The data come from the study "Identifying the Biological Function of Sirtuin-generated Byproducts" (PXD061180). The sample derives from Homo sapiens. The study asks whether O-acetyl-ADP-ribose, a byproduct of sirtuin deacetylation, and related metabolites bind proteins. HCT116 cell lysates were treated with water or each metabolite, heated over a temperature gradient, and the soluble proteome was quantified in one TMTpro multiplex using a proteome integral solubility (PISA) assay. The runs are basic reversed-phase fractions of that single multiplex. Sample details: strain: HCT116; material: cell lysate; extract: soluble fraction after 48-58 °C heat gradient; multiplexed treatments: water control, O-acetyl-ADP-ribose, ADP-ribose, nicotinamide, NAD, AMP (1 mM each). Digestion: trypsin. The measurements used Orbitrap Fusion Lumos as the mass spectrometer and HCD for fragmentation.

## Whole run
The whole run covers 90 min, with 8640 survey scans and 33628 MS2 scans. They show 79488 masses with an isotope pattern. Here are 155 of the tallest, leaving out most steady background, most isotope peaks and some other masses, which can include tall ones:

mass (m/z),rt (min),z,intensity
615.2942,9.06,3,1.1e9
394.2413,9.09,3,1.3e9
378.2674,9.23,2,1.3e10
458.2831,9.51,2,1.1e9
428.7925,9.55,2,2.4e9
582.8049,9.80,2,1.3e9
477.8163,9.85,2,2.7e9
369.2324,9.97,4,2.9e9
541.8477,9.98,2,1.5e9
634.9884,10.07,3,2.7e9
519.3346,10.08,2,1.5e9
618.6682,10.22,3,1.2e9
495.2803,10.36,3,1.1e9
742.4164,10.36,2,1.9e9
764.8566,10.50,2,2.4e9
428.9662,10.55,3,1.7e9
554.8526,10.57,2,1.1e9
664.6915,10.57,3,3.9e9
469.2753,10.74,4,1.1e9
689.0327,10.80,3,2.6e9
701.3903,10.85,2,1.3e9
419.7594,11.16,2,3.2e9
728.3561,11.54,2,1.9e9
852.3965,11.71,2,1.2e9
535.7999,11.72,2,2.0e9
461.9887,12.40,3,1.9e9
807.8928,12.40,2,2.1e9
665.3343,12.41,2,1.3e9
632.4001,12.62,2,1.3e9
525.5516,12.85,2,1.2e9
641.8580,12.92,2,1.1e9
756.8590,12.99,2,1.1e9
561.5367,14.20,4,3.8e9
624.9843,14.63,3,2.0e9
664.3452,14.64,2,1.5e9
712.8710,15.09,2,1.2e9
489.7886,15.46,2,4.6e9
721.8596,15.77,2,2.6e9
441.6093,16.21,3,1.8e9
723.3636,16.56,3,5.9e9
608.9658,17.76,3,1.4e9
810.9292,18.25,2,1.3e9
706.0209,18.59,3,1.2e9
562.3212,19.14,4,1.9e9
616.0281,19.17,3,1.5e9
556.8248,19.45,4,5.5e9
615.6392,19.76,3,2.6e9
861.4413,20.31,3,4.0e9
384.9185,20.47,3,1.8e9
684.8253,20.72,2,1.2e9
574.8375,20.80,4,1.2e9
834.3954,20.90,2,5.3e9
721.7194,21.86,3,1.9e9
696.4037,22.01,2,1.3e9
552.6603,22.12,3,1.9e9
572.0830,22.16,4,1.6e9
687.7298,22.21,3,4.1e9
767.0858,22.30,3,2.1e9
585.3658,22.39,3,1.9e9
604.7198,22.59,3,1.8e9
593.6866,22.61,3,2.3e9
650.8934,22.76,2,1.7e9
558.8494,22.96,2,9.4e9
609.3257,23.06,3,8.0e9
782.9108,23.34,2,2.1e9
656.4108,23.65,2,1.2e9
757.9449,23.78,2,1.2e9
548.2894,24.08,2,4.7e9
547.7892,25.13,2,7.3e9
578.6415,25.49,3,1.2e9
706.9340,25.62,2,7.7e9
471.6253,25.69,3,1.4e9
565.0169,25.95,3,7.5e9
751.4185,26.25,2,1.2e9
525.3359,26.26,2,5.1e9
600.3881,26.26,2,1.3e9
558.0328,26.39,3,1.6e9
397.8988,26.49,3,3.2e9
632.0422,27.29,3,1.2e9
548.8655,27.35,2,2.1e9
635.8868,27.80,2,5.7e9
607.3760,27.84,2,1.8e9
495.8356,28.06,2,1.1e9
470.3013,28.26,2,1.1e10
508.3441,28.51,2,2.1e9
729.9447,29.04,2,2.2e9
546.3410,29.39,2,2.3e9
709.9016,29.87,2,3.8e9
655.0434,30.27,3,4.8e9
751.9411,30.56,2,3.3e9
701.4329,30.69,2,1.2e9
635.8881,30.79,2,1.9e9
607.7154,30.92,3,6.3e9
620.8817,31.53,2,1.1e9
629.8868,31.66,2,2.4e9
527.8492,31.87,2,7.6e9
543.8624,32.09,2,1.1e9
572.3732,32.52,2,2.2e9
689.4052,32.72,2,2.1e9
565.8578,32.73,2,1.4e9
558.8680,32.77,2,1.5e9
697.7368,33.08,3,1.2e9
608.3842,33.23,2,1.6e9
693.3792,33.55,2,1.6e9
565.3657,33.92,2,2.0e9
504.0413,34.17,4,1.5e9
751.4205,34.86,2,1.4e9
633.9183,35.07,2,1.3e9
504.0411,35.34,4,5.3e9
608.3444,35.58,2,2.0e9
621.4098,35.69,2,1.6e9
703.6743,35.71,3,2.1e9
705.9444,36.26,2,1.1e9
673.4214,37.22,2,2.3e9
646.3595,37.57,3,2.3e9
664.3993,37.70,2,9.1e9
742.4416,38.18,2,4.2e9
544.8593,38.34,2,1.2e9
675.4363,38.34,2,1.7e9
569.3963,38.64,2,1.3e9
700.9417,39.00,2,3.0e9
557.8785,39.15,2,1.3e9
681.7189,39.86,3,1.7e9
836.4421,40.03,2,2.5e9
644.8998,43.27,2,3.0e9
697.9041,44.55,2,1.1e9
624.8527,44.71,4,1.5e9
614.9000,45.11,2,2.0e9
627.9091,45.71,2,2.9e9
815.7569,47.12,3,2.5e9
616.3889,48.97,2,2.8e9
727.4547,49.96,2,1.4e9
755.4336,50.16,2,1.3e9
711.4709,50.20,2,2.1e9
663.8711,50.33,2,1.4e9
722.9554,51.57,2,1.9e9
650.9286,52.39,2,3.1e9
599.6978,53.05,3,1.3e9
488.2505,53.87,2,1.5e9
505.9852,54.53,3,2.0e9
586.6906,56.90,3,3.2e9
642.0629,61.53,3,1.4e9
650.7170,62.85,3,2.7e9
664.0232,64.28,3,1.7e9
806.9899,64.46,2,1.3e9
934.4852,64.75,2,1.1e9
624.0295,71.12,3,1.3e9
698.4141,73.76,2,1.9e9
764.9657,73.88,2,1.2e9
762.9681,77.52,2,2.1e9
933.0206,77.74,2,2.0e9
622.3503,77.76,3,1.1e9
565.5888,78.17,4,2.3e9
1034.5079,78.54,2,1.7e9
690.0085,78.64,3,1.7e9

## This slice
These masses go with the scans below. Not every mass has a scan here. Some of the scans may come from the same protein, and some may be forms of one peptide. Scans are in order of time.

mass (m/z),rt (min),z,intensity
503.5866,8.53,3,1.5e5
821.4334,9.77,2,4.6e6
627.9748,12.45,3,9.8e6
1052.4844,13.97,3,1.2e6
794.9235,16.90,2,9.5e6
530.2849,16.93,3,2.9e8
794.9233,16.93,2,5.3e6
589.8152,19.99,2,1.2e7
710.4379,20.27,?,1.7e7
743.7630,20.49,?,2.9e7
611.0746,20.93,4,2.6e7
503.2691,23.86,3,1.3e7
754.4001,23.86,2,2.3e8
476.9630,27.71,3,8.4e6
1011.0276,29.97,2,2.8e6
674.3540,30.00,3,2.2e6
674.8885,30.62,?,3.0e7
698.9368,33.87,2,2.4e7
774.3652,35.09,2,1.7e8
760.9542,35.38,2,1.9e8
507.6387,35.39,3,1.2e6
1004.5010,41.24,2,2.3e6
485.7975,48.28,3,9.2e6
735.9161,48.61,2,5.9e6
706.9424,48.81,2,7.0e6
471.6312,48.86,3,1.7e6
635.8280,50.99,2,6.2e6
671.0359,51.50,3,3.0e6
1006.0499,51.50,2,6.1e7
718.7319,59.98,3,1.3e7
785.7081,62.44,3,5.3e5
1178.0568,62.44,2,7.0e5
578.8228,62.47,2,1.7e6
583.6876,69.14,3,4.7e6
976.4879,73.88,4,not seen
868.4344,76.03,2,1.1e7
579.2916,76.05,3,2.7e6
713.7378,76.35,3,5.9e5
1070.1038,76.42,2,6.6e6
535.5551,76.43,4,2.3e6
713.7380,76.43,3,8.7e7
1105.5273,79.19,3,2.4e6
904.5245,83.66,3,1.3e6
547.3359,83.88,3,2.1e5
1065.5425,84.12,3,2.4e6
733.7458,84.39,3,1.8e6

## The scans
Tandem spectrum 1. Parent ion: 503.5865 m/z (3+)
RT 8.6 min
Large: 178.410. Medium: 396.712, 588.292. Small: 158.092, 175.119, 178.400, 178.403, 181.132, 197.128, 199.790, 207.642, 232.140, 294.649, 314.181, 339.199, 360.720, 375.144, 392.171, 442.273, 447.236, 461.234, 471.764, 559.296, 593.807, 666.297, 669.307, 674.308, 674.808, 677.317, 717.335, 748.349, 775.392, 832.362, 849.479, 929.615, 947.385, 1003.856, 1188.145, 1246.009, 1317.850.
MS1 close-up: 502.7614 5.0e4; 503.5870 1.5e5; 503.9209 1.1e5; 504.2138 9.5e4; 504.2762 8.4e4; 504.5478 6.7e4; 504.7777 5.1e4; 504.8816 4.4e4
Call: [TMTpro]-TRDDEPVC[Carbamidomethyl]GR (0.99)
Source protein: Adipocyte plasma membrane-associated protein (APMAP, Q9HDC9)
Fragment assignments:
158.09,y1-NH3
175.12,y1
232.14,y2
294.65,y5++
339.20,b3++
375.14,y3-NH3
392.17,y3
396.71,b4++
461.23,b5++
559.30,b7++
588.29,y5
717.34,y6
775.39,b4-NH3
832.36,y7
947.39,y8

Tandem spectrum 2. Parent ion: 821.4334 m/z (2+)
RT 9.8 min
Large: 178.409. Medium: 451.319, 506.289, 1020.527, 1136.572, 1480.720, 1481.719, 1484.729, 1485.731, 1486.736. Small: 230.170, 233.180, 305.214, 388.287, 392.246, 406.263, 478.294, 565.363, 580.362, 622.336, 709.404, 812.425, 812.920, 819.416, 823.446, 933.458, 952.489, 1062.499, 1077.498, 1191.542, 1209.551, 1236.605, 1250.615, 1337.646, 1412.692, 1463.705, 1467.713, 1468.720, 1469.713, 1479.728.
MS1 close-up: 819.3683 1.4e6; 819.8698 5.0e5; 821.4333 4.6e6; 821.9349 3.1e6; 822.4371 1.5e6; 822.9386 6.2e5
Call: [TMTpro]-SNPSENEEK[TMTpro] (0.99)
Source protein: DnaJ homolog subfamily C member 3 (DNAJC3, Q13217)
Fragment assignments:
305.21,whole tag
392.25,b1
451.32,y1
478.29,a2
506.29,b2
580.36,y2
709.40,y3
812.43,prec-H2O++
812.92,prec-NH3++
819.42,b5
823.45,y4
933.46,b6
952.49,y5
1062.50,b7
1136.57,y7
1191.54,b8
1250.62,y8

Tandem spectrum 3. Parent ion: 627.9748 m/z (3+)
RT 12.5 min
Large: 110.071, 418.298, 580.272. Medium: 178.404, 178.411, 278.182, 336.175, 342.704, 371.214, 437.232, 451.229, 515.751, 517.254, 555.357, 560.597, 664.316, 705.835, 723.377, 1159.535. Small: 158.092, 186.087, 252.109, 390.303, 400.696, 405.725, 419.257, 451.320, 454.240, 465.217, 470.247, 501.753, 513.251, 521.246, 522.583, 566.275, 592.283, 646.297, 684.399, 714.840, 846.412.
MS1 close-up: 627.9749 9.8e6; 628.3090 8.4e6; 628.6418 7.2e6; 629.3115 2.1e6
Call: [TMTpro]-IHEGC[Carbamidomethyl]EEPATHNAL (0.99)
Source protein: Clathrin heavy chain 1 (CLTC, Q00610)
Fragment assignments:
110.07,H immonium
158.09,int NA-CO
186.09,int NA
252.11,int HN
278.18,b2++
342.70,b3++
371.21,b4++
390.30,a1
418.30,b1
451.23,b5++
454.24,y4
515.75,b6++
521.25,int PATHN
555.36,b2
580.27,b7++
592.28,int PATHNA
664.32,b9++
684.40,b3
705.84,b10-H2O++
714.84,b10++
723.38,y7
1159.54,b7

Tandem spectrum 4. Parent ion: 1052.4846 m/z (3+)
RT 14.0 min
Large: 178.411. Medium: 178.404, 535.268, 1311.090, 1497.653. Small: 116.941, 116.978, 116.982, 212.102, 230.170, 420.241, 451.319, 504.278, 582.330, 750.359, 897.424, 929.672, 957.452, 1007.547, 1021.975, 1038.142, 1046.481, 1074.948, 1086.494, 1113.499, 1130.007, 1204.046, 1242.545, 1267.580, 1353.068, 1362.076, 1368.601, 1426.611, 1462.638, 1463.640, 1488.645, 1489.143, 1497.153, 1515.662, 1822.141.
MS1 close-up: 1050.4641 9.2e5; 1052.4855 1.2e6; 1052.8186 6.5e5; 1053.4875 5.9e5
Call: [TMTpro]-DDSQFSEEGSSEC[Carbamidomethyl]TERPPC[Carbamidomethyl]TTK[TMTpro] (0.99)
Source protein: Endosome/lysosome-associated apoptosis and autophagy regulator family member 2 (ELAPOR2, A8MWY0)
Fragment assignments:
420.24,b1
451.32,y1
504.28,y6++
535.27,b2
582.33,y7++
750.36,b4
897.42,b5
957.45,y14++
1007.55,y6
1021.98,y15++
1046.48,prec-H2O+++
1074.95,b16++
1086.49,y16++
1113.50,b7
1130.01,y17++
1242.55,b8
1267.58,y19++
1311.09,y20++
1353.07,b21++
1368.60,y21++

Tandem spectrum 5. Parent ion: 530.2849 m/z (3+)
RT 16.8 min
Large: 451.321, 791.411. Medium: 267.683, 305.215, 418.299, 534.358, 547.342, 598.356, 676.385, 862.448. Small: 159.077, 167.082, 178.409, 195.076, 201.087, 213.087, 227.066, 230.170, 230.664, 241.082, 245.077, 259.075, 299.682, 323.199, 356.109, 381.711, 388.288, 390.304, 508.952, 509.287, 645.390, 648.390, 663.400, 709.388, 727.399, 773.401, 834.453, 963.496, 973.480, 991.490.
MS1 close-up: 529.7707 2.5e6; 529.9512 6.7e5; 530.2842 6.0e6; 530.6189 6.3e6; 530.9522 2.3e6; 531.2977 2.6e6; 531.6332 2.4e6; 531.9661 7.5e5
Call: [TMTpro]-LEEDAEM[Oxidation]K[TMTpro] (0.99)
Source protein: Lupus La protein (SSB, P05455)
Fragment assignments:
201.09,int AE
227.07,int ED-H2O
245.08,int ED
267.68,y2-CH4SO++
299.68,y2++
305.22,whole tag
390.30,a1
418.30,b1
451.32,y1
508.95,prec-CH4SO+++
509.29,prec-CH4SO+++ isotope
534.36,y2-CH4SO
547.34,b2
598.36,y2
648.39,a3
663.40,y3-CH4SO
676.39,b3
709.39,y3-H2O
727.40,y3
773.40,b4-H2O
791.41,b4
834.45,a5
862.45,b5
963.50,a6
973.48,b6-H2O
991.49,b6

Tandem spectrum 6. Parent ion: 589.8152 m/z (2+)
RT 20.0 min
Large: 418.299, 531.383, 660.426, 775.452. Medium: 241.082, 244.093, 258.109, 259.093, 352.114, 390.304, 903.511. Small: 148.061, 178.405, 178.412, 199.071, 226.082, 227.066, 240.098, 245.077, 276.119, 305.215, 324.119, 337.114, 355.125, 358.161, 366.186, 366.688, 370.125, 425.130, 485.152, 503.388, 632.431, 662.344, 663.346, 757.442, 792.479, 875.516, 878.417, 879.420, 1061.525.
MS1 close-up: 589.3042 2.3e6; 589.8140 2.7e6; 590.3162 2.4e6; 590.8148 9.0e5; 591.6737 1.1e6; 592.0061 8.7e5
Call: [TMTpro]-IIEDQQE (0.98)
Source protein: Lupus La protein (SSB, P05455) (or a close relative)
Fragment assignments:
148.06,y1
227.07,int ED-H2O
244.09,int DQ
245.08,int ED
258.11,y2-H2O
259.09,y2-NH3
276.12,y2
305.22,whole tag
358.16,int IED
390.30,a1
418.30,b1
503.39,a2
531.38,b2
632.43,a3
660.43,b3
757.44,b4-H2O
775.45,b4
875.52,a5
903.51,b5

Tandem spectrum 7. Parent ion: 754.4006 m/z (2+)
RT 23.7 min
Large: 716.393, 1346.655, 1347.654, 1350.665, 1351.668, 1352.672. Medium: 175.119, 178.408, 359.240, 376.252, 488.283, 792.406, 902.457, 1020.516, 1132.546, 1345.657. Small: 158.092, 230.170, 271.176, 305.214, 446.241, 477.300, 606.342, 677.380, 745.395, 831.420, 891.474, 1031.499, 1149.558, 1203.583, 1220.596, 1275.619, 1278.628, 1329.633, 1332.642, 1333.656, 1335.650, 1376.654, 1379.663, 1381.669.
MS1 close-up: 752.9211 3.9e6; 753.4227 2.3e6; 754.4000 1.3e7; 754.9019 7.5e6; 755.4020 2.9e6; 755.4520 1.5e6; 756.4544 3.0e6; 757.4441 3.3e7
Call: [TMTpro]-ATEADVEEALR (0.99)
Source protein: DNA replication licensing factor MCM5 (MCM5, P33992)
Fragment assignments:
158.09,y1-NH3
175.12,y1
271.18,y2-NH3
305.21,whole tag
359.24,y3
376.25,b1
477.30,b2
488.28,y4
606.34,b3
677.38,b4
716.39,y6
745.40,prec-H2O++
792.41,b5
831.42,y7
891.47,b6
902.46,y8
1020.52,b7
1031.50,y9
1132.55,y10
1149.56,b8
1220.60,b9

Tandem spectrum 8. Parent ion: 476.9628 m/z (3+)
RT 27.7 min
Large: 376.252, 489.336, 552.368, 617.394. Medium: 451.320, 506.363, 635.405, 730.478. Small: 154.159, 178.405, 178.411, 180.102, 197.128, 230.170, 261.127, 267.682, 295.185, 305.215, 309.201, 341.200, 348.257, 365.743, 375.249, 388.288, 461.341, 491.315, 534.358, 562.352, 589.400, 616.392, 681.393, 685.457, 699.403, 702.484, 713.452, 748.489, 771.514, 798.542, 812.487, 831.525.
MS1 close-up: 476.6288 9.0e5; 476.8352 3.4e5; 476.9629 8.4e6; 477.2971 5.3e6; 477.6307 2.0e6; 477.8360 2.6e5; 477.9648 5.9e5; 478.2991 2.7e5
Call: [TMTpro]-ALQLM[Oxidation]TK[TMTpro] (0.99)
Source protein: Probable tRNA(His) guanylyltransferase (THG1L, Q9NWX6)
Fragment assignments:
261.13,int LM[Oxidation]
267.68,y2-H2O++
305.22,whole tag
341.20,y3-H2O++
348.26,a1
376.25,b1
451.32,y1
461.34,a2
489.34,b2
534.36,y2-H2O
552.37,y2
589.40,a3
617.39,b3
635.41,y3-CH4SO
681.39,y3-H2O
699.40,y3
702.48,a4
713.45,b4-NH3
730.48,b4
748.49,y4-CH4SO
812.49,y4

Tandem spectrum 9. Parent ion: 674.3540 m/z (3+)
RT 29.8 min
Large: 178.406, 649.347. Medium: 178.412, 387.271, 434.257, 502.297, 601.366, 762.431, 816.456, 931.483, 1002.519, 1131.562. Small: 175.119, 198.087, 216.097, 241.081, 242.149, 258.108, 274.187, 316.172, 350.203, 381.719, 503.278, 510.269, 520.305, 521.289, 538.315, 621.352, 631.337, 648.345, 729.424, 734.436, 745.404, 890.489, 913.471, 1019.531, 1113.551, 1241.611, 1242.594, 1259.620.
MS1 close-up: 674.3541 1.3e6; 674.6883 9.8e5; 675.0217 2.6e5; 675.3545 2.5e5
Call: [TMTpro]-ESQLQEADSQVDLVR (0.99)
Source protein: Rho GTPase-activating protein 26 (ARHGAP26, Q9UNA1)
Fragment assignments:
175.12,y1
198.09,int SQ-H2O
216.10,int SQ
242.15,int QL
258.11,int QE
274.19,y2
387.27,y3
434.26,b1
502.30,y4
503.28,b2-H2O
521.29,b2
601.37,y5
621.35,a3
631.34,b3-H2O
649.35,b3
729.42,y6
734.44,a4
745.40,b4-NH3
762.43,b4
816.46,y7
890.49,b5
913.47,y8-H2O
931.48,y8
1002.52,y9
1019.53,b6
1113.55,y10-H2O
1131.56,y10
1241.61,y11-H2O
1242.59,y11-NH3
1259.62,y11

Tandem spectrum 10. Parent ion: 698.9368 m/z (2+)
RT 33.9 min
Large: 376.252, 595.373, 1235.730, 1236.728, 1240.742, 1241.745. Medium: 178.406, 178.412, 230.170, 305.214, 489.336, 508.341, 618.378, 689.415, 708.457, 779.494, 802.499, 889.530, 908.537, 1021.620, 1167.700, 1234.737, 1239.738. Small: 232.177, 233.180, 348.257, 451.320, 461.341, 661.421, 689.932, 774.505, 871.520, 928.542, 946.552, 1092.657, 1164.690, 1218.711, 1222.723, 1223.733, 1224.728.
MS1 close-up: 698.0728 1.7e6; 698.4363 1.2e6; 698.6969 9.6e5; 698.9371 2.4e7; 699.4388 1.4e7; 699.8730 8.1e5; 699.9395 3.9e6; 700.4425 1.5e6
Call: [TMTpro]-AIEALSGK[TMTpro] (0.99)
Source protein: Insulin-like growth factor 2 mRNA-binding protein 3 (IGF2BP3, O00425)
Fragment assignments:
305.21,whole tag
348.26,a1
376.25,b1
451.32,y1
461.34,a2
489.34,b2
508.34,y2
595.37,y3
618.38,b3
661.42,a4
689.42,b4
689.93,prec-H2O++
708.46,y4
774.51,a5
779.49,y5
802.50,b5
871.52,b6-H2O
889.53,b6
908.54,y6
928.54,b7-H2O
946.55,b7
1021.62,y7

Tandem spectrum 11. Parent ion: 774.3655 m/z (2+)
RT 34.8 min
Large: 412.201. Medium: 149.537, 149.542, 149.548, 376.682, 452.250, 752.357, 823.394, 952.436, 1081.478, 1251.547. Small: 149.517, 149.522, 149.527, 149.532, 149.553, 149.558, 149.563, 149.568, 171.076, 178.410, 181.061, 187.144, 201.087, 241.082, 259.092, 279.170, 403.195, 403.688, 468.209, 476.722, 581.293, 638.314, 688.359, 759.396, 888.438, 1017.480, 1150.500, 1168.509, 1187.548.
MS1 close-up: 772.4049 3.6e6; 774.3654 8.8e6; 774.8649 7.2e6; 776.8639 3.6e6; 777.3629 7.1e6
Call: [TMTpro]-M[Oxidation]EGNAEESTLF (0.99)
Source protein: Clathrin heavy chain 1 (CLTC, Q00610)
Fragment assignments:
279.17,y2
452.25,b1
581.29,b2
638.31,b3
688.36,b4-CH4SO
752.36,b4
759.40,b5-CH4SO
823.39,b5
888.44,b6-CH4SO
952.44,b6
1017.48,b7-CH4SO
1081.48,b7
1150.50,b8-H2O
1168.51,b8
1251.55,b9-H2O

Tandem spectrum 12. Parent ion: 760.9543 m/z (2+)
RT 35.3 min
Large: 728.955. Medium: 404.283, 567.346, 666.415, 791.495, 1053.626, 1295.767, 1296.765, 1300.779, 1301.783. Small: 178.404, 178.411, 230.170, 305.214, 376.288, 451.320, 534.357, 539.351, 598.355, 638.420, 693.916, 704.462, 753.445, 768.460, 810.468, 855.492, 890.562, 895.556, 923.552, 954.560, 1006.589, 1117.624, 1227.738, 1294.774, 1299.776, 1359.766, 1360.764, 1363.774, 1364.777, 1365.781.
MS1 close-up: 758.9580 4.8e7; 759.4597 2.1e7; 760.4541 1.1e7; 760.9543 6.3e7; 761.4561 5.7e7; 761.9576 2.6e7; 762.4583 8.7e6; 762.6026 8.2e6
Call: [TMTpro]-VYVSGLM[Oxidation]K[TMTpro] (0.99)
Source protein: Adipocyte plasma membrane-associated protein (APMAP, Q9HDC9)
Fragment assignments:
305.21,whole tag
376.29,a1
404.28,b1
451.32,y1
534.36,y2-CH4SO
539.35,a2
567.35,b2
598.36,y2
638.42,a3
666.42,b3
704.46,y4-CH4SO
728.96,prec-CH4SO++
753.45,b4
768.46,y4
791.50,y5-CH4SO
810.47,b5
855.49,y5
890.56,y6-CH4SO
895.56,a6
923.55,b6
954.56,y6
1006.59,b7-CH4SO
1053.63,y7-CH4SO
1117.62,y7

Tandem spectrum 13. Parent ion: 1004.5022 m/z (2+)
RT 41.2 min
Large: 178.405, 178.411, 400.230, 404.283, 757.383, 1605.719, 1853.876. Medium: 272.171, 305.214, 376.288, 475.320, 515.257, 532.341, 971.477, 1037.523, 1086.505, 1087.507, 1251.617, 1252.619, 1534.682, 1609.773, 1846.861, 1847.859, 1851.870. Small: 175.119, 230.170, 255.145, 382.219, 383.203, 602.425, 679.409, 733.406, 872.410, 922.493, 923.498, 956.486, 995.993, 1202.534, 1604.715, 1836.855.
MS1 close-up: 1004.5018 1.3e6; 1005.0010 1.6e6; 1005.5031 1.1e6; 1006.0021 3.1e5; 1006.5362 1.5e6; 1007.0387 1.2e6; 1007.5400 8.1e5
Call: [TMTpro]-VAGFQDDVDLEDQPR (0.99)
Source protein: Rab-like protein 6 (RABL6, Q3YEC7)
Fragment assignments:
175.12,y1
255.15,y2-NH3
272.17,y2
305.21,whole tag
376.29,a1
382.22,y3-H2O
383.20,y3-NH3
400.23,y3
404.28,b1
475.32,b2
515.26,y4
532.34,b3
679.41,b4
757.38,y6
872.41,y7
922.49,b6
923.50,b6 isotope
971.48,y8
995.99,prec-NH3++
1037.52,b7
1086.51,y9
1087.51,y9 isotope
1251.62,b9
1252.62,b9 isotope
1604.72,y14

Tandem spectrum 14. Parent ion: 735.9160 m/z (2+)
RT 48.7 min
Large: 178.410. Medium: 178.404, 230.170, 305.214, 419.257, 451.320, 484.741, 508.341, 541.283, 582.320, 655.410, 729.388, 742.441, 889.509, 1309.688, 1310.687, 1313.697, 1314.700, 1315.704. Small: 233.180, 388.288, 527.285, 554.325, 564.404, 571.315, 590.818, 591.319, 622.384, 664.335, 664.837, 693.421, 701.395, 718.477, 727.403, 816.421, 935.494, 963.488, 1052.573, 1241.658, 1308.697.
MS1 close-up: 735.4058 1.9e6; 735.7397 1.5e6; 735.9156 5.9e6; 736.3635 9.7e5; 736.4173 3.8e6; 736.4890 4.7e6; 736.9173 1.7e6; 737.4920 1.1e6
Call: [TMTpro]-NYFSFGK[TMTpro] (0.99)
Source protein: Transmembrane protein 87A (TMEM87A, Q8NBN3)
Fragment assignments:
305.21,whole tag
419.26,b1
451.32,y1
508.34,y2
554.33,a2
582.32,b2
655.41,y3
701.40,a3
727.40,prec-NH3++
729.39,b3
742.44,y4
816.42,b4
889.51,y5
935.49,a5
963.49,b5
1052.57,y6

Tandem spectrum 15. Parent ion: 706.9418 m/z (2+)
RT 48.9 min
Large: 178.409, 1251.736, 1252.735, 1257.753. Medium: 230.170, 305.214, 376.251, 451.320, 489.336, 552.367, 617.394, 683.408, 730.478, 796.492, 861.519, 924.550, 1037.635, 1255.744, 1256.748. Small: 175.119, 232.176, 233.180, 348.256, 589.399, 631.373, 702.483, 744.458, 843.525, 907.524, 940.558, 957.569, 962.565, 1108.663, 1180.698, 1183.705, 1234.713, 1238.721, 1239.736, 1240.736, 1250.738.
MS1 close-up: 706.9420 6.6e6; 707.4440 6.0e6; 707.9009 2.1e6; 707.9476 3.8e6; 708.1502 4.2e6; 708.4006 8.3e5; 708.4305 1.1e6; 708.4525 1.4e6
Relative to scan 8, this peptide measures about 16.00 Da lighter. Shared peaks include scan 8's b1, b2, b3, b4, y1 and y2. Shifted by that mass: scan 8's y3 to 683.41, y4 to 796.49.
Call: [TMTpro]-ALQLMTK[TMTpro] (0.99)
Source protein: Probable tRNA(His) guanylyltransferase (THG1L, Q9NWX6)
Fragment assignments:
305.21,whole tag
348.26,a1
376.25,b1
451.32,y1
489.34,b2
552.37,y2
589.40,a3
617.39,b3
683.41,y3
702.48,a4
730.48,b4
796.49,y4
861.52,b5
907.52,y5-NH3
924.55,y5
962.57,b6
1037.64,y6

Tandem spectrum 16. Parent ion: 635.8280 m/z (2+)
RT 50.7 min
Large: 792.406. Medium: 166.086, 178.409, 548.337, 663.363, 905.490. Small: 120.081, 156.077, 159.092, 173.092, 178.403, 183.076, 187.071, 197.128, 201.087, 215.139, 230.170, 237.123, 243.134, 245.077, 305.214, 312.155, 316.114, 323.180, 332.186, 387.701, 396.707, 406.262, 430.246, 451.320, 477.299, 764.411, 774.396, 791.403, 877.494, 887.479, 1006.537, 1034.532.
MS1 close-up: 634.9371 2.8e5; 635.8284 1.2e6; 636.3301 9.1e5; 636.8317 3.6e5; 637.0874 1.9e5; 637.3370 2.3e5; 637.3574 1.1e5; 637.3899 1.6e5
Call: [TMTpro]-TAADELEAF (0.99)
Source protein: Rab-like protein 6 (RABL6, Q3YEC7)
Fragment assignments:
120.08,F immonium
166.09,y1
173.09,int EA-CO
183.08,int EA-H2O
187.07,int AD
201.09,int EA
215.14,int EL-CO
237.12,y2
243.13,int EL
245.08,int DE
305.21,whole tag
316.11,int ADE
406.26,b1
477.30,b2
548.34,b3
663.36,b4
764.41,a5
774.40,b5-H2O
792.41,b5
877.49,a6
887.48,b6-H2O
905.49,b6
1006.54,a7
1034.53,b7

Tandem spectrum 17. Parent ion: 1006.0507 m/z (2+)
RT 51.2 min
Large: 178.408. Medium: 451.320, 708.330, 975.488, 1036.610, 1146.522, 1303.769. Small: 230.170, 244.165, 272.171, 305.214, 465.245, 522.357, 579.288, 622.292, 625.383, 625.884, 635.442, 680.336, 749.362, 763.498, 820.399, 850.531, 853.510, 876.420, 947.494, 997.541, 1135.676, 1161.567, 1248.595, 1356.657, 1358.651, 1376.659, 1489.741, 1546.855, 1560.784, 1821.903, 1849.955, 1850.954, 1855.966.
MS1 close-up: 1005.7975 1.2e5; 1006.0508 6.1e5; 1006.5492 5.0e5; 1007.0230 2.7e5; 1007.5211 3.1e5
Call: [TMTpro]-C[Carbamidomethyl]NEPAVWSQLAK[TMTpro] (0.99)
Source protein: Clathrin heavy chain 1 (CLTC, Q00610)
Fragment assignments:
305.21,whole tag
451.32,y1
465.25,b1
522.36,y2
579.29,b2
635.44,y3
680.34,a3
708.33,b3
763.50,y4
850.53,y5
876.42,b5
947.49,a6
975.49,b6
997.54,prec-NH3++
1036.61,y6
1135.68,y7
1161.57,b7
1248.60,b8
1303.77,y9
1358.65,b9-H2O
1376.66,b9
1489.74,b10
1546.86,y11
1560.78,b11

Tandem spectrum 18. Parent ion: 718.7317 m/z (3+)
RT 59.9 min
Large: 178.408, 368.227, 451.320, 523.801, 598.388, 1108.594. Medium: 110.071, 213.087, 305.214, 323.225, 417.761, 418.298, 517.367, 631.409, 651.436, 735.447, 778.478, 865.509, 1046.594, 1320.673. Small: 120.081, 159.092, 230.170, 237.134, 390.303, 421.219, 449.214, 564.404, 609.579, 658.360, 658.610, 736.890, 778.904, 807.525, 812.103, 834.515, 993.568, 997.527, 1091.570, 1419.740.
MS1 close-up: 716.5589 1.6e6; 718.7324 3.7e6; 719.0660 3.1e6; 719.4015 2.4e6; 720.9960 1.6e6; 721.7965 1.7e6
Call: [TMTpro]-IVNFSQDPDVHFK[TMTpro] (0.99)
Source protein: Clathrin heavy chain 1 (CLTC, Q00610)
Fragment assignments:
110.07,H immonium
120.08,F immonium
213.09,int DP
237.13,int VH
305.21,whole tag
368.23,y3++
390.30,a1
417.76,y4++
418.30,b1
449.21,int PDVH
451.32,y1
517.37,b2
523.80,y6++
598.39,y2
631.41,b3
735.45,y3
778.48,b4
778.90,b11++
834.52,y4
865.51,b5
993.57,b6
1046.59,y6
1091.57,b7-NH3
1108.59,b7
1320.67,b9
1419.74,b10

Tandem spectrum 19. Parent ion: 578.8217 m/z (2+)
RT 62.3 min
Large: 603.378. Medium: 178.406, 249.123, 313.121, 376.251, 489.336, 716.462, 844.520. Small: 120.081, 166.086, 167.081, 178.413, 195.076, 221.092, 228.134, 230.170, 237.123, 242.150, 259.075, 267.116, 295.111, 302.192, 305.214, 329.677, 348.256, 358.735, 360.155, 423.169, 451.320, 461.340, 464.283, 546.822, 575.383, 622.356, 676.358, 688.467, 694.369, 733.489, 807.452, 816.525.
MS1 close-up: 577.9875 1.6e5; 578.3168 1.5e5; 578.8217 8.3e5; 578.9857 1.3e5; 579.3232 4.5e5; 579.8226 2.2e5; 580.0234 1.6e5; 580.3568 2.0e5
Call: [TMTpro]-AINLQM[Oxidation]F (0.99)
Source protein: RUN and FYVE domain-containing protein 1 (RUFY1, Q96T51)
Fragment assignments:
120.08,F immonium
166.09,y1
228.13,int IN
242.15,int LQ
249.12,y2-CH4SO
295.11,y2-H2O
305.21,whole tag
313.12,y2
348.26,a1
376.25,b1
423.17,y3-H2O
461.34,a2
489.34,b2
546.82,prec-CH4SO++
575.38,a3
603.38,b3
688.47,a4
716.46,b4
816.53,a5
844.52,b5

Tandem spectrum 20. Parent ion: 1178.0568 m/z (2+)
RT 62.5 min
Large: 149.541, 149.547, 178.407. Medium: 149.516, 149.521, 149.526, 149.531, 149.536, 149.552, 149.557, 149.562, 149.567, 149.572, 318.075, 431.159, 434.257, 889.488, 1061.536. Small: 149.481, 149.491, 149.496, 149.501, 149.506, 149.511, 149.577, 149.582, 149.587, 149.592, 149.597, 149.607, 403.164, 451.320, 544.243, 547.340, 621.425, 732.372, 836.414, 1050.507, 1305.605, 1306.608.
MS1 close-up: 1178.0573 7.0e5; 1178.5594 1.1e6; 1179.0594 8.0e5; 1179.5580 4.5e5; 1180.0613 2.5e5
Call: [TMTpro]-ELC[Carbamidomethyl]EVDEDGDSWLQVTR (0.90)
Source protein: Nucleoporin NUP188 (NUP188, Q5SRE5)
Fragment assignments:
434.26,b1
547.34,b2
836.41,b4
889.49,y7
1050.51,b6
1061.54,y9
1305.61,y11
1306.61,y11 isotope

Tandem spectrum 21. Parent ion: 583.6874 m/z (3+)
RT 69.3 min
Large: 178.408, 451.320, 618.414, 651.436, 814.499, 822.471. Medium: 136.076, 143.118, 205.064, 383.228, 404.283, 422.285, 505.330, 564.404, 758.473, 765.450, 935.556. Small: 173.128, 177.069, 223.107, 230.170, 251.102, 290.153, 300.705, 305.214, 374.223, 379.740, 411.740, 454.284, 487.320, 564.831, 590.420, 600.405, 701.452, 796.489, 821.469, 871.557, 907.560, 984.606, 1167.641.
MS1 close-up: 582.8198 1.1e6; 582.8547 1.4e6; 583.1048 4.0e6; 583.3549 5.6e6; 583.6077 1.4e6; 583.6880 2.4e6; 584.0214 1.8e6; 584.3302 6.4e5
Call: [TMTpro]-VTIM[Oxidation]GIYSIK[TMTpro] (0.99)
Source protein: DNA replication licensing factor MCM5 (MCM5, P33992)
Fragment assignments:
136.08,Y immonium
177.07,int M[Oxidation]G-CO
205.06,int M[Oxidation]G
223.11,int YS-CO
251.10,int YS
305.21,whole tag
404.28,b1
451.32,y1
487.32,b2-H2O
505.33,b2
564.40,y2
590.42,a3
600.41,b3-H2O
618.41,b3
651.44,y3
701.45,b4-CH4SO
758.47,b5-CH4SO
765.45,b4
796.49,y4-H2O
814.50,y4
822.47,b5
871.56,b6-CH4SO
907.56,a6
935.56,b6
984.61,y6
1167.64,b8-H2O

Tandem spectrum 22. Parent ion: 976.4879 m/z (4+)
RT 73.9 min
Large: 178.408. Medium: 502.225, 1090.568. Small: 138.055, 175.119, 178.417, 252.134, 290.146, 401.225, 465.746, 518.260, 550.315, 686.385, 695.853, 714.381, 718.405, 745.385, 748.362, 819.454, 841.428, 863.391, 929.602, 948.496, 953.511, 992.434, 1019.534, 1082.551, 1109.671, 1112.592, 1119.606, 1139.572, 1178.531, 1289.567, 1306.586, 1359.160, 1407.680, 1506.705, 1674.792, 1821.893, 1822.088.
Call: [TMTpro]-GTSPATEAAPPPPEPVPAAEGPATVQSVEDFVPDDR (0.90)
Source protein: Rab-like protein 6 (RABL6, Q3YEC7)
Fragment assignments:
175.12,y1
290.15,y2
502.23,y4
518.26,int PPPPE
550.32,b3
718.41,b5
748.36,y6
819.45,b6
863.39,y7
948.50,b7
992.43,y8
1019.53,b8
1090.57,b9
1178.53,y10
1289.57,y11-NH3
1306.59,y11
1506.71,y13
1674.79,y15

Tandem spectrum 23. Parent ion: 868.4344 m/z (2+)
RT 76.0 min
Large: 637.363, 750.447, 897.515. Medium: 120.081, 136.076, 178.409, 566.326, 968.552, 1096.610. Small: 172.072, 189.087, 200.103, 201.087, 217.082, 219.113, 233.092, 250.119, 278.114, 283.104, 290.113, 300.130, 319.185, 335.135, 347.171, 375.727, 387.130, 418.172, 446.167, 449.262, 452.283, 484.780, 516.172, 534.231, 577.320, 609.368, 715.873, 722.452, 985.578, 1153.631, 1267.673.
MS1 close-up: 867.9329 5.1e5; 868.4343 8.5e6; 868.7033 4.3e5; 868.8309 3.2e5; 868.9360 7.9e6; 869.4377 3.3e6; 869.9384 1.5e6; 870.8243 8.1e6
Call: [TMTpro]-FNALFAQGNYSEA (0.99)
Source protein: Clathrin heavy chain 1 (CLTC, Q00610)
Fragment assignments:
120.08,F immonium
136.08,Y immonium
172.07,int GN
189.09,int SE-CO
200.10,int AQ
201.09,y2-H2O
217.08,int SE
219.11,int FA
250.12,int NY-CO
278.11,int NY
300.13,int QGN
335.14,int GNY
347.17,int FAQ
452.28,b1
566.33,b2
609.37,a3
637.36,b3
722.45,a4
750.45,b4
897.52,b5
968.55,b6
1096.61,b7
1153.63,b8
1267.67,b9

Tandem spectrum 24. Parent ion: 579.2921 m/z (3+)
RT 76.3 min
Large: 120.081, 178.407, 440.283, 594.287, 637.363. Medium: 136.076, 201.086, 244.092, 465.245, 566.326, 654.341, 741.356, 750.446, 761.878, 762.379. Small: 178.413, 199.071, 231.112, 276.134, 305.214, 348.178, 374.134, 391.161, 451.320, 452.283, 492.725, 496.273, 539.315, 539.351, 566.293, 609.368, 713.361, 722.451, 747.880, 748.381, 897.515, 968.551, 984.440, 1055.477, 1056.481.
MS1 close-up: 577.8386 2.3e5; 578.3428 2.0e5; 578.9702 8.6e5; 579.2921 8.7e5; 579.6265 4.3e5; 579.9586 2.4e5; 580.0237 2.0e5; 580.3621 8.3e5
Same neutral mass as scan 23, at another charge and at about the same time. The peaks in common include that scan's b1, b2, b3, b4, b5 and b6.
Call: [TMTpro]-FNALFAQGNYSEA (0.99)
Source protein: Clathrin heavy chain 1 (CLTC, Q00610)
Fragment assignments:
120.08,F immonium
136.08,Y immonium
201.09,y2-H2O
305.21,whole tag
452.28,b1
566.33,b2
609.37,a3
637.36,b3
722.45,a4
750.45,b4
897.52,b5
968.55,b6

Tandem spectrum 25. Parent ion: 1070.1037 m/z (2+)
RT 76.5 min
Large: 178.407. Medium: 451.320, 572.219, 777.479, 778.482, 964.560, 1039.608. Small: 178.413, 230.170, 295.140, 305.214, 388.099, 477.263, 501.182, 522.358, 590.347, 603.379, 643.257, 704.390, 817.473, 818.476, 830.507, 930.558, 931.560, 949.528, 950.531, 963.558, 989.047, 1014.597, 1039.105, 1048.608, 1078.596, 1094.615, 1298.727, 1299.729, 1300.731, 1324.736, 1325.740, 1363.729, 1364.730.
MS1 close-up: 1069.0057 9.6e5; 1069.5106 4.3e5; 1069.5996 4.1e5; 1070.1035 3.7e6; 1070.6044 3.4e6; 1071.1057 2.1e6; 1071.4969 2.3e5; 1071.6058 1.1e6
Call: [TMTpro]-GDINLLM[Oxidation]LGDPGTAK[TMTpro] (0.99)
Source protein: DNA replication licensing factor MCM5 (MCM5, P33992)
Fragment assignments:
305.21,whole tag
451.32,y1
477.26,b2
522.36,y2
590.35,b3
704.39,b4
777.48,y5
817.47,b5
930.56,b6
949.53,y7
1298.73,b10-CH4SO

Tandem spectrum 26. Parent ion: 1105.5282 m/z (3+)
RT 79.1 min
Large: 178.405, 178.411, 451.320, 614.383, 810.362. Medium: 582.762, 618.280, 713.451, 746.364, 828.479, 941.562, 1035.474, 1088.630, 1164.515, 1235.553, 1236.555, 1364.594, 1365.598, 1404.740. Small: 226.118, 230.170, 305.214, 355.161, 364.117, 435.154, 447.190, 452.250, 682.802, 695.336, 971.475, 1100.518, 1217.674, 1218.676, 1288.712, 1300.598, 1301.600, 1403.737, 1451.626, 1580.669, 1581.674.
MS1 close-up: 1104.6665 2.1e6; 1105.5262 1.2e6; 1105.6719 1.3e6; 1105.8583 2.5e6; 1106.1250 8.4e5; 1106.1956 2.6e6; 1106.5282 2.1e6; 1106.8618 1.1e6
Call: [TMTpro]-M[Oxidation]ENDPQEAESEM[Oxidation]ALDAEFLDVYK[TMTpro] (0.99)
Source protein: Rab-like protein 6 (RABL6, Q3YEC7)
Fragment assignments:
226.12,int PQ
305.21,whole tag
355.16,int PQE
364.12,int SEM[Oxidation]
435.15,int SEM[Oxidation]A
447.19,int M[Oxidation]ALD
451.32,y1
452.25,b1
614.38,y2
695.34,b3
713.45,y3
746.36,b4-CH4SO
810.36,b4
828.48,y4
941.56,y5
971.48,b6-CH4SO
1035.47,b6
1088.63,y6
1100.52,b7-CH4SO
1164.52,b7
1217.67,y7
1218.68,y7 isotope
1235.55,b8
1236.56,b8 isotope
1288.71,y8
1300.60,b9-CH4SO
1301.60,b9-CH4SO isotope
1364.59,b9
1365.60,b9 isotope
1403.74,y9
1404.74,y9 isotope
1451.63,b10
1580.67,b11
1581.67,b11 isotope

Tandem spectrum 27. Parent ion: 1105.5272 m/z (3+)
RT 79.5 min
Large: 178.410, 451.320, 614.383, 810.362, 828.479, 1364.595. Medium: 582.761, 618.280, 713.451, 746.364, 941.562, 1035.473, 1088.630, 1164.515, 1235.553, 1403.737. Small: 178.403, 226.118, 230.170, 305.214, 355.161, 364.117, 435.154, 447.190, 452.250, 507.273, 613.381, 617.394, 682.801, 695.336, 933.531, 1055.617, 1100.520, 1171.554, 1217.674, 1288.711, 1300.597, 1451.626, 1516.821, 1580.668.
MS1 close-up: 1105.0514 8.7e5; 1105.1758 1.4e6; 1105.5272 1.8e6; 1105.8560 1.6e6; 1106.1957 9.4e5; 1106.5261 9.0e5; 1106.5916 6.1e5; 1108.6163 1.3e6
The same precursor as scan 26 and at about the same time. Shared peaks include scan 26's y2, y3, y4, y5, y6, y7, y8 and y9.
Call: [TMTpro]-M[Oxidation]ENDPQEAESEM[Oxidation]ALDAEFLDVYK[TMTpro] (0.99)
Source protein: Rab-like protein 6 (RABL6, Q3YEC7)
Fragment assignments:
226.12,int PQ
305.21,whole tag
355.16,int PQE
364.12,int SEM[Oxidation]
435.15,int SEM[Oxidation]A
447.19,int M[Oxidation]ALD
451.32,y1
452.25,b1
614.38,y2
695.34,b3
713.45,y3
746.36,b4-CH4SO
810.36,b4
828.48,y4
941.56,y5
1035.47,b6
1088.63,y6
1100.52,b7-CH4SO
1164.52,b7
1171.55,b8-CH4SO
1217.67,y7
1235.55,b8
1288.71,y8
1300.60,b9-CH4SO
1364.60,b9
1403.74,y9
1451.63,b10
1516.82,y10
1580.67,b11

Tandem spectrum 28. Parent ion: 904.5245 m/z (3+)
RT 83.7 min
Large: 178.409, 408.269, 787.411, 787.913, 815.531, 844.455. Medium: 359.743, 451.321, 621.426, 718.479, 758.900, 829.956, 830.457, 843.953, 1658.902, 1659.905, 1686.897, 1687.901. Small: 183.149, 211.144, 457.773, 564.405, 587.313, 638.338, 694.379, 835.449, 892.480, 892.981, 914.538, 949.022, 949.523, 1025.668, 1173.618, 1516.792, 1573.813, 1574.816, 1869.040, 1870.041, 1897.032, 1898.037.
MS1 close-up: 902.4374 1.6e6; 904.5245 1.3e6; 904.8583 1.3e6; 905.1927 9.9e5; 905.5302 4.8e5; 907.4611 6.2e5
Call: [TMTpro]-QLRPDSGDTLEGLPLPPGLK[TMTpro] (0.99)
Source protein: SPRY domain-containing SOCS box protein 3 (SPSB3, Q6PJ21)
Fragment assignments:
183.15,int LP-CO
211.14,int LP
359.74,y4++
408.27,y5++
451.32,y1
457.77,b5++
564.41,y2
587.31,b8++
621.43,y3
694.38,b10++
718.48,y4
758.90,b11++
787.41,b12++
787.91,b12++ isotope
815.53,y5
843.95,b13++
844.46,b13++ isotope
892.48,b14++
892.98,b14++ isotope
914.54,b5
949.02,b15++
949.52,b15++ isotope
1025.67,y7
1173.62,b8
1516.79,b11
1573.81,b12
1574.82,b12 isotope
1658.90,a13
1659.91,a13 isotope
1686.90,b13
1687.90,b13 isotope
1869.04,a15
1870.04,a15 isotope
1897.03,b15
1898.04,b15 isotope

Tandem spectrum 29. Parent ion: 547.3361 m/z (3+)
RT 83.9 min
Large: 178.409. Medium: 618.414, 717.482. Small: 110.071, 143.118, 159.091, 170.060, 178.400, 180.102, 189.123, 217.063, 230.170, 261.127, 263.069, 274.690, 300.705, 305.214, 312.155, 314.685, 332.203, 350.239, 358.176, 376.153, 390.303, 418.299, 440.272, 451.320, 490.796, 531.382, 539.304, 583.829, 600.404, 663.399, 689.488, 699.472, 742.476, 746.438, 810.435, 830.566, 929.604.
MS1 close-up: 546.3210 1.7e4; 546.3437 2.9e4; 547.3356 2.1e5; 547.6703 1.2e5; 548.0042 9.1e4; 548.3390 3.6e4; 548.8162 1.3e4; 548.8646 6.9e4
Call: [TMTpro]-LLSVLM[Oxidation]DPK[TMTpro] (0.99)
Source protein: Rho GTPase-activating protein 26 (ARHGAP26, Q9UNA1)
Fragment assignments:
261.13,int LM[Oxidation]
263.07,int M[Oxidation]D
274.69,y2++
305.21,whole tag
332.20,y3++
376.15,int LM[Oxidation]D
390.30,a1
418.30,b1
451.32,y1
531.38,b2
600.40,b3-H2O
618.41,b3
663.40,y3
689.49,a4
699.47,b4-H2O
717.48,b4
746.44,y4-CH4SO
810.44,y4
830.57,b5

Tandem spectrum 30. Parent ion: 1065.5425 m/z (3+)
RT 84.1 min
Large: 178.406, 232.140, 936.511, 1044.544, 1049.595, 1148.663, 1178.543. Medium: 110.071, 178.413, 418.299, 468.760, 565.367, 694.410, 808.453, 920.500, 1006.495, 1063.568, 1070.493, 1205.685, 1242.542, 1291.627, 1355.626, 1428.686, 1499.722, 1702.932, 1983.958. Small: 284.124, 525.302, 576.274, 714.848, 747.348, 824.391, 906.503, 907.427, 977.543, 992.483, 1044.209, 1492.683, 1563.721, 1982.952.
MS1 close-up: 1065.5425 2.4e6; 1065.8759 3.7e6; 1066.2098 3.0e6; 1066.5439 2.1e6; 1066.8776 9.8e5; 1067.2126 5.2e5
Call: [TMTpro]-LFENQLVGPESIAHIGDVM[Oxidation]FTGTADGR (0.99)
Source protein: Adipocyte plasma membrane-associated protein (APMAP, Q9HDC9)
Fragment assignments:
110.07,H immonium
232.14,y2
284.12,int GPE
418.30,b1
565.37,b2
576.27,y6
694.41,b3
808.45,b4
824.39,y8
907.43,y9-CH4SO
920.50,b14++
936.51,b5
1006.50,y10-CH4SO
1044.21,prec-CH4SO+++
1049.60,b6
1070.49,y10
1148.66,b7
1178.54,y12-CH4SO
1205.69,b8
1242.54,y12
1291.63,y13-CH4SO
1355.63,y13
1428.69,y14-CH4SO
1492.68,y14
1499.72,y15-CH4SO
1563.72,y15
1702.93,b13
1982.95,y20-CH4SO
1983.96,y20-CH4SO isotope

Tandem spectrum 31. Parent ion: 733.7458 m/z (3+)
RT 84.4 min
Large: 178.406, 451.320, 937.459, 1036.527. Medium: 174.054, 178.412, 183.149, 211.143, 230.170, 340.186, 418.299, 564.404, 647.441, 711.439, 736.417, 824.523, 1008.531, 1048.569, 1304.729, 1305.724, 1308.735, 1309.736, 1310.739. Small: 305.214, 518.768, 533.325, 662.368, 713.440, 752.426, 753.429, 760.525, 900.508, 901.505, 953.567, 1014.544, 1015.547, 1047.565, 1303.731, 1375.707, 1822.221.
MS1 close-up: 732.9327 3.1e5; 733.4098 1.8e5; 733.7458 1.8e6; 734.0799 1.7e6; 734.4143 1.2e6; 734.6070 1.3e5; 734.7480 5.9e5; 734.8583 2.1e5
Call: [TMTpro]-LDEGW[Dioxidation]VPLEIM[Oxidation]IK[TMTpro] (0.90)
Source protein: Lupus La protein (SSB, P05455)
Fragment assignments:
305.21,whole tag
340.19,int PLE
418.30,b1
451.32,y1
533.33,b2
564.40,y2
647.44,y3-CH4SO
662.37,b3
711.44,y3
760.53,y4-CH4SO
824.52,y4
937.46,b5
953.57,y5
1008.53,a6
1036.53,b6
1375.71,b9

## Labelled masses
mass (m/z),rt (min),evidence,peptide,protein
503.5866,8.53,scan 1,[TMTpro]-TRDDEPVC[Carbamidomethyl]GR,APMAP
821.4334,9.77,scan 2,[TMTpro]-SNPSENEEK[TMTpro],DNAJC3
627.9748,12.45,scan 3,[TMTpro]-IHEGC[Carbamidomethyl]EEPATHNAL,CLTC
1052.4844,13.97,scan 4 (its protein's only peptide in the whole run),[TMTpro]-DDSQFSEEGSSEC[Carbamidomethyl]TERPPC[Carbamidomethyl]TTK[TMTpro],ELAPOR2 (rests on one peptide)
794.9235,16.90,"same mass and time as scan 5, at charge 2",[TMTpro]-LEEDAEM[Oxidation]K[TMTpro],SSB
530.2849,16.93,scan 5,[TMTpro]-LEEDAEM[Oxidation]K[TMTpro],SSB
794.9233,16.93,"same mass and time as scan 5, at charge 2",[TMTpro]-LEEDAEM[Oxidation]K[TMTpro],SSB
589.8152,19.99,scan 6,[TMTpro]-IIEDQQE,SSB (or a close relative)
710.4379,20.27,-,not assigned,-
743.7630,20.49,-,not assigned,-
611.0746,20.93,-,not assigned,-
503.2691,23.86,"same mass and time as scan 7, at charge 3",[TMTpro]-ATEADVEEALR,MCM5
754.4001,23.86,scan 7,[TMTpro]-ATEADVEEALR,MCM5
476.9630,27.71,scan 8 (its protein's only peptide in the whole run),[TMTpro]-ALQLM[Oxidation]TK[TMTpro],THG1L (rests on one peptide)
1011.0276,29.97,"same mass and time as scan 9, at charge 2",[TMTpro]-ESQLQEADSQVDLVR,ARHGAP26
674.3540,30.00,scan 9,[TMTpro]-ESQLQEADSQVDLVR,ARHGAP26
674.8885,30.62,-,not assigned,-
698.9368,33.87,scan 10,[TMTpro]-AIEALSGK[TMTpro],IGF2BP3
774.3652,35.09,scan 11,[TMTpro]-M[Oxidation]EGNAEESTLF,CLTC
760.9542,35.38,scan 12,[TMTpro]-VYVSGLM[Oxidation]K[TMTpro],APMAP
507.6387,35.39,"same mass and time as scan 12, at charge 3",[TMTpro]-VYVSGLM[Oxidation]K[TMTpro],APMAP
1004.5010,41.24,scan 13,[TMTpro]-VAGFQDDVDLEDQPR,RABL6
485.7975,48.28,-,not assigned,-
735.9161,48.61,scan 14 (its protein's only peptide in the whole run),[TMTpro]-NYFSFGK[TMTpro],TMEM87A (rests on one peptide)
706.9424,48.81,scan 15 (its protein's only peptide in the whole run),[TMTpro]-ALQLMTK[TMTpro],THG1L (rests on one peptide)
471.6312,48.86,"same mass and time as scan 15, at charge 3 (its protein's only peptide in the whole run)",[TMTpro]-ALQLMTK[TMTpro],THG1L (rests on one peptide)
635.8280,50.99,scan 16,[TMTpro]-TAADELEAF,RABL6
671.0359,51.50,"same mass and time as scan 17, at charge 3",[TMTpro]-C[Carbamidomethyl]NEPAVWSQLAK[TMTpro],CLTC
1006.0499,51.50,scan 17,[TMTpro]-C[Carbamidomethyl]NEPAVWSQLAK[TMTpro],CLTC
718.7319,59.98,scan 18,[TMTpro]-IVNFSQDPDVHFK[TMTpro],CLTC
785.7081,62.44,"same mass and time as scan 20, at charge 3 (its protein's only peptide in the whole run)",[TMTpro]-ELC[Carbamidomethyl]EVDEDGDSWLQVTR,NUP188 (rests on one peptide)
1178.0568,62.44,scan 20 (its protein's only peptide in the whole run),[TMTpro]-ELC[Carbamidomethyl]EVDEDGDSWLQVTR,NUP188 (rests on one peptide)
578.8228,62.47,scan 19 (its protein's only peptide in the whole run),[TMTpro]-AINLQM[Oxidation]F,RUFY1 (rests on one peptide)
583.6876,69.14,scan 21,[TMTpro]-VTIM[Oxidation]GIYSIK[TMTpro],MCM5
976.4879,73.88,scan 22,[TMTpro]-GTSPATEAAPPPPEPVPAAEGPATVQSVEDFVPDDR,RABL6
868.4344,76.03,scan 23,[TMTpro]-FNALFAQGNYSEA,CLTC
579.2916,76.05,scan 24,[TMTpro]-FNALFAQGNYSEA,CLTC
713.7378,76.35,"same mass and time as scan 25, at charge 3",[TMTpro]-GDINLLM[Oxidation]LGDPGTAK[TMTpro],MCM5
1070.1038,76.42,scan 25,[TMTpro]-GDINLLM[Oxidation]LGDPGTAK[TMTpro],MCM5
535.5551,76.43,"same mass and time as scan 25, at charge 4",[TMTpro]-GDINLLM[Oxidation]LGDPGTAK[TMTpro],MCM5
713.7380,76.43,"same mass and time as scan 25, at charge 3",[TMTpro]-GDINLLM[Oxidation]LGDPGTAK[TMTpro],MCM5
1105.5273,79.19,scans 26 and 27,[TMTpro]-M[Oxidation]ENDPQEAESEM[Oxidation]ALDAEFLDVYK[TMTpro],RABL6
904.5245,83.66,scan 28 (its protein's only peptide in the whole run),[TMTpro]-QLRPDSGDTLEGLPLPPGLK[TMTpro],SPSB3 (rests on one peptide)
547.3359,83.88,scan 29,[TMTpro]-LLSVLM[Oxidation]DPK[TMTpro],ARHGAP26
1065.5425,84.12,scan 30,[TMTpro]-LFENQLVGPESIAHIGDVM[Oxidation]FTGTADGR,APMAP
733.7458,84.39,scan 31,[TMTpro]-LDEGW[Dioxidation]VPLEIM[Oxidation]IK[TMTpro],SSB

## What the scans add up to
- Scans 1, 12 and 30: 3 peptides of Adipocyte plasma membrane-associated protein (APMAP, Q9HDC9). These scans cover residues 94-120, 142-151 and 284-291 of its 416 residues.
- Scans 3, 11, 17, 18, 23 and 24: 5 peptides of Clathrin heavy chain 1 (CLTC, Q00610). These scans cover residues 206-216, 368-380, 718-730, 866-879 and 1102-1113 of its 1675 residues.
- Scans 5, 6 and 31: 3 peptides of Lupus La protein (SSB, P05455). These scans cover residues 42-54, 217-224 and 318-324 of its 408 residues. 1 of the peptides could also come from a close relative.
- Scans 7, 21 and 25: 3 peptides of DNA replication licensing factor MCM5 (MCM5, P33992). These scans cover residues 263-272, 373-387 and 632-642 of its 734 residues.
- Scans 9 and 29: 2 peptides of Rho GTPase-activating protein 26 (ARHGAP26, Q9UNA1). These scans cover residues 157-171 and 423-431 of its 814 residues.
- Scans 13, 16, 22, 26 and 27: 4 peptides of Rab-like protein 6 (RABL6, Q3YEC7). These scans cover residues 116-138, 363-398, 438-452 and 702-710 of its 729 residues.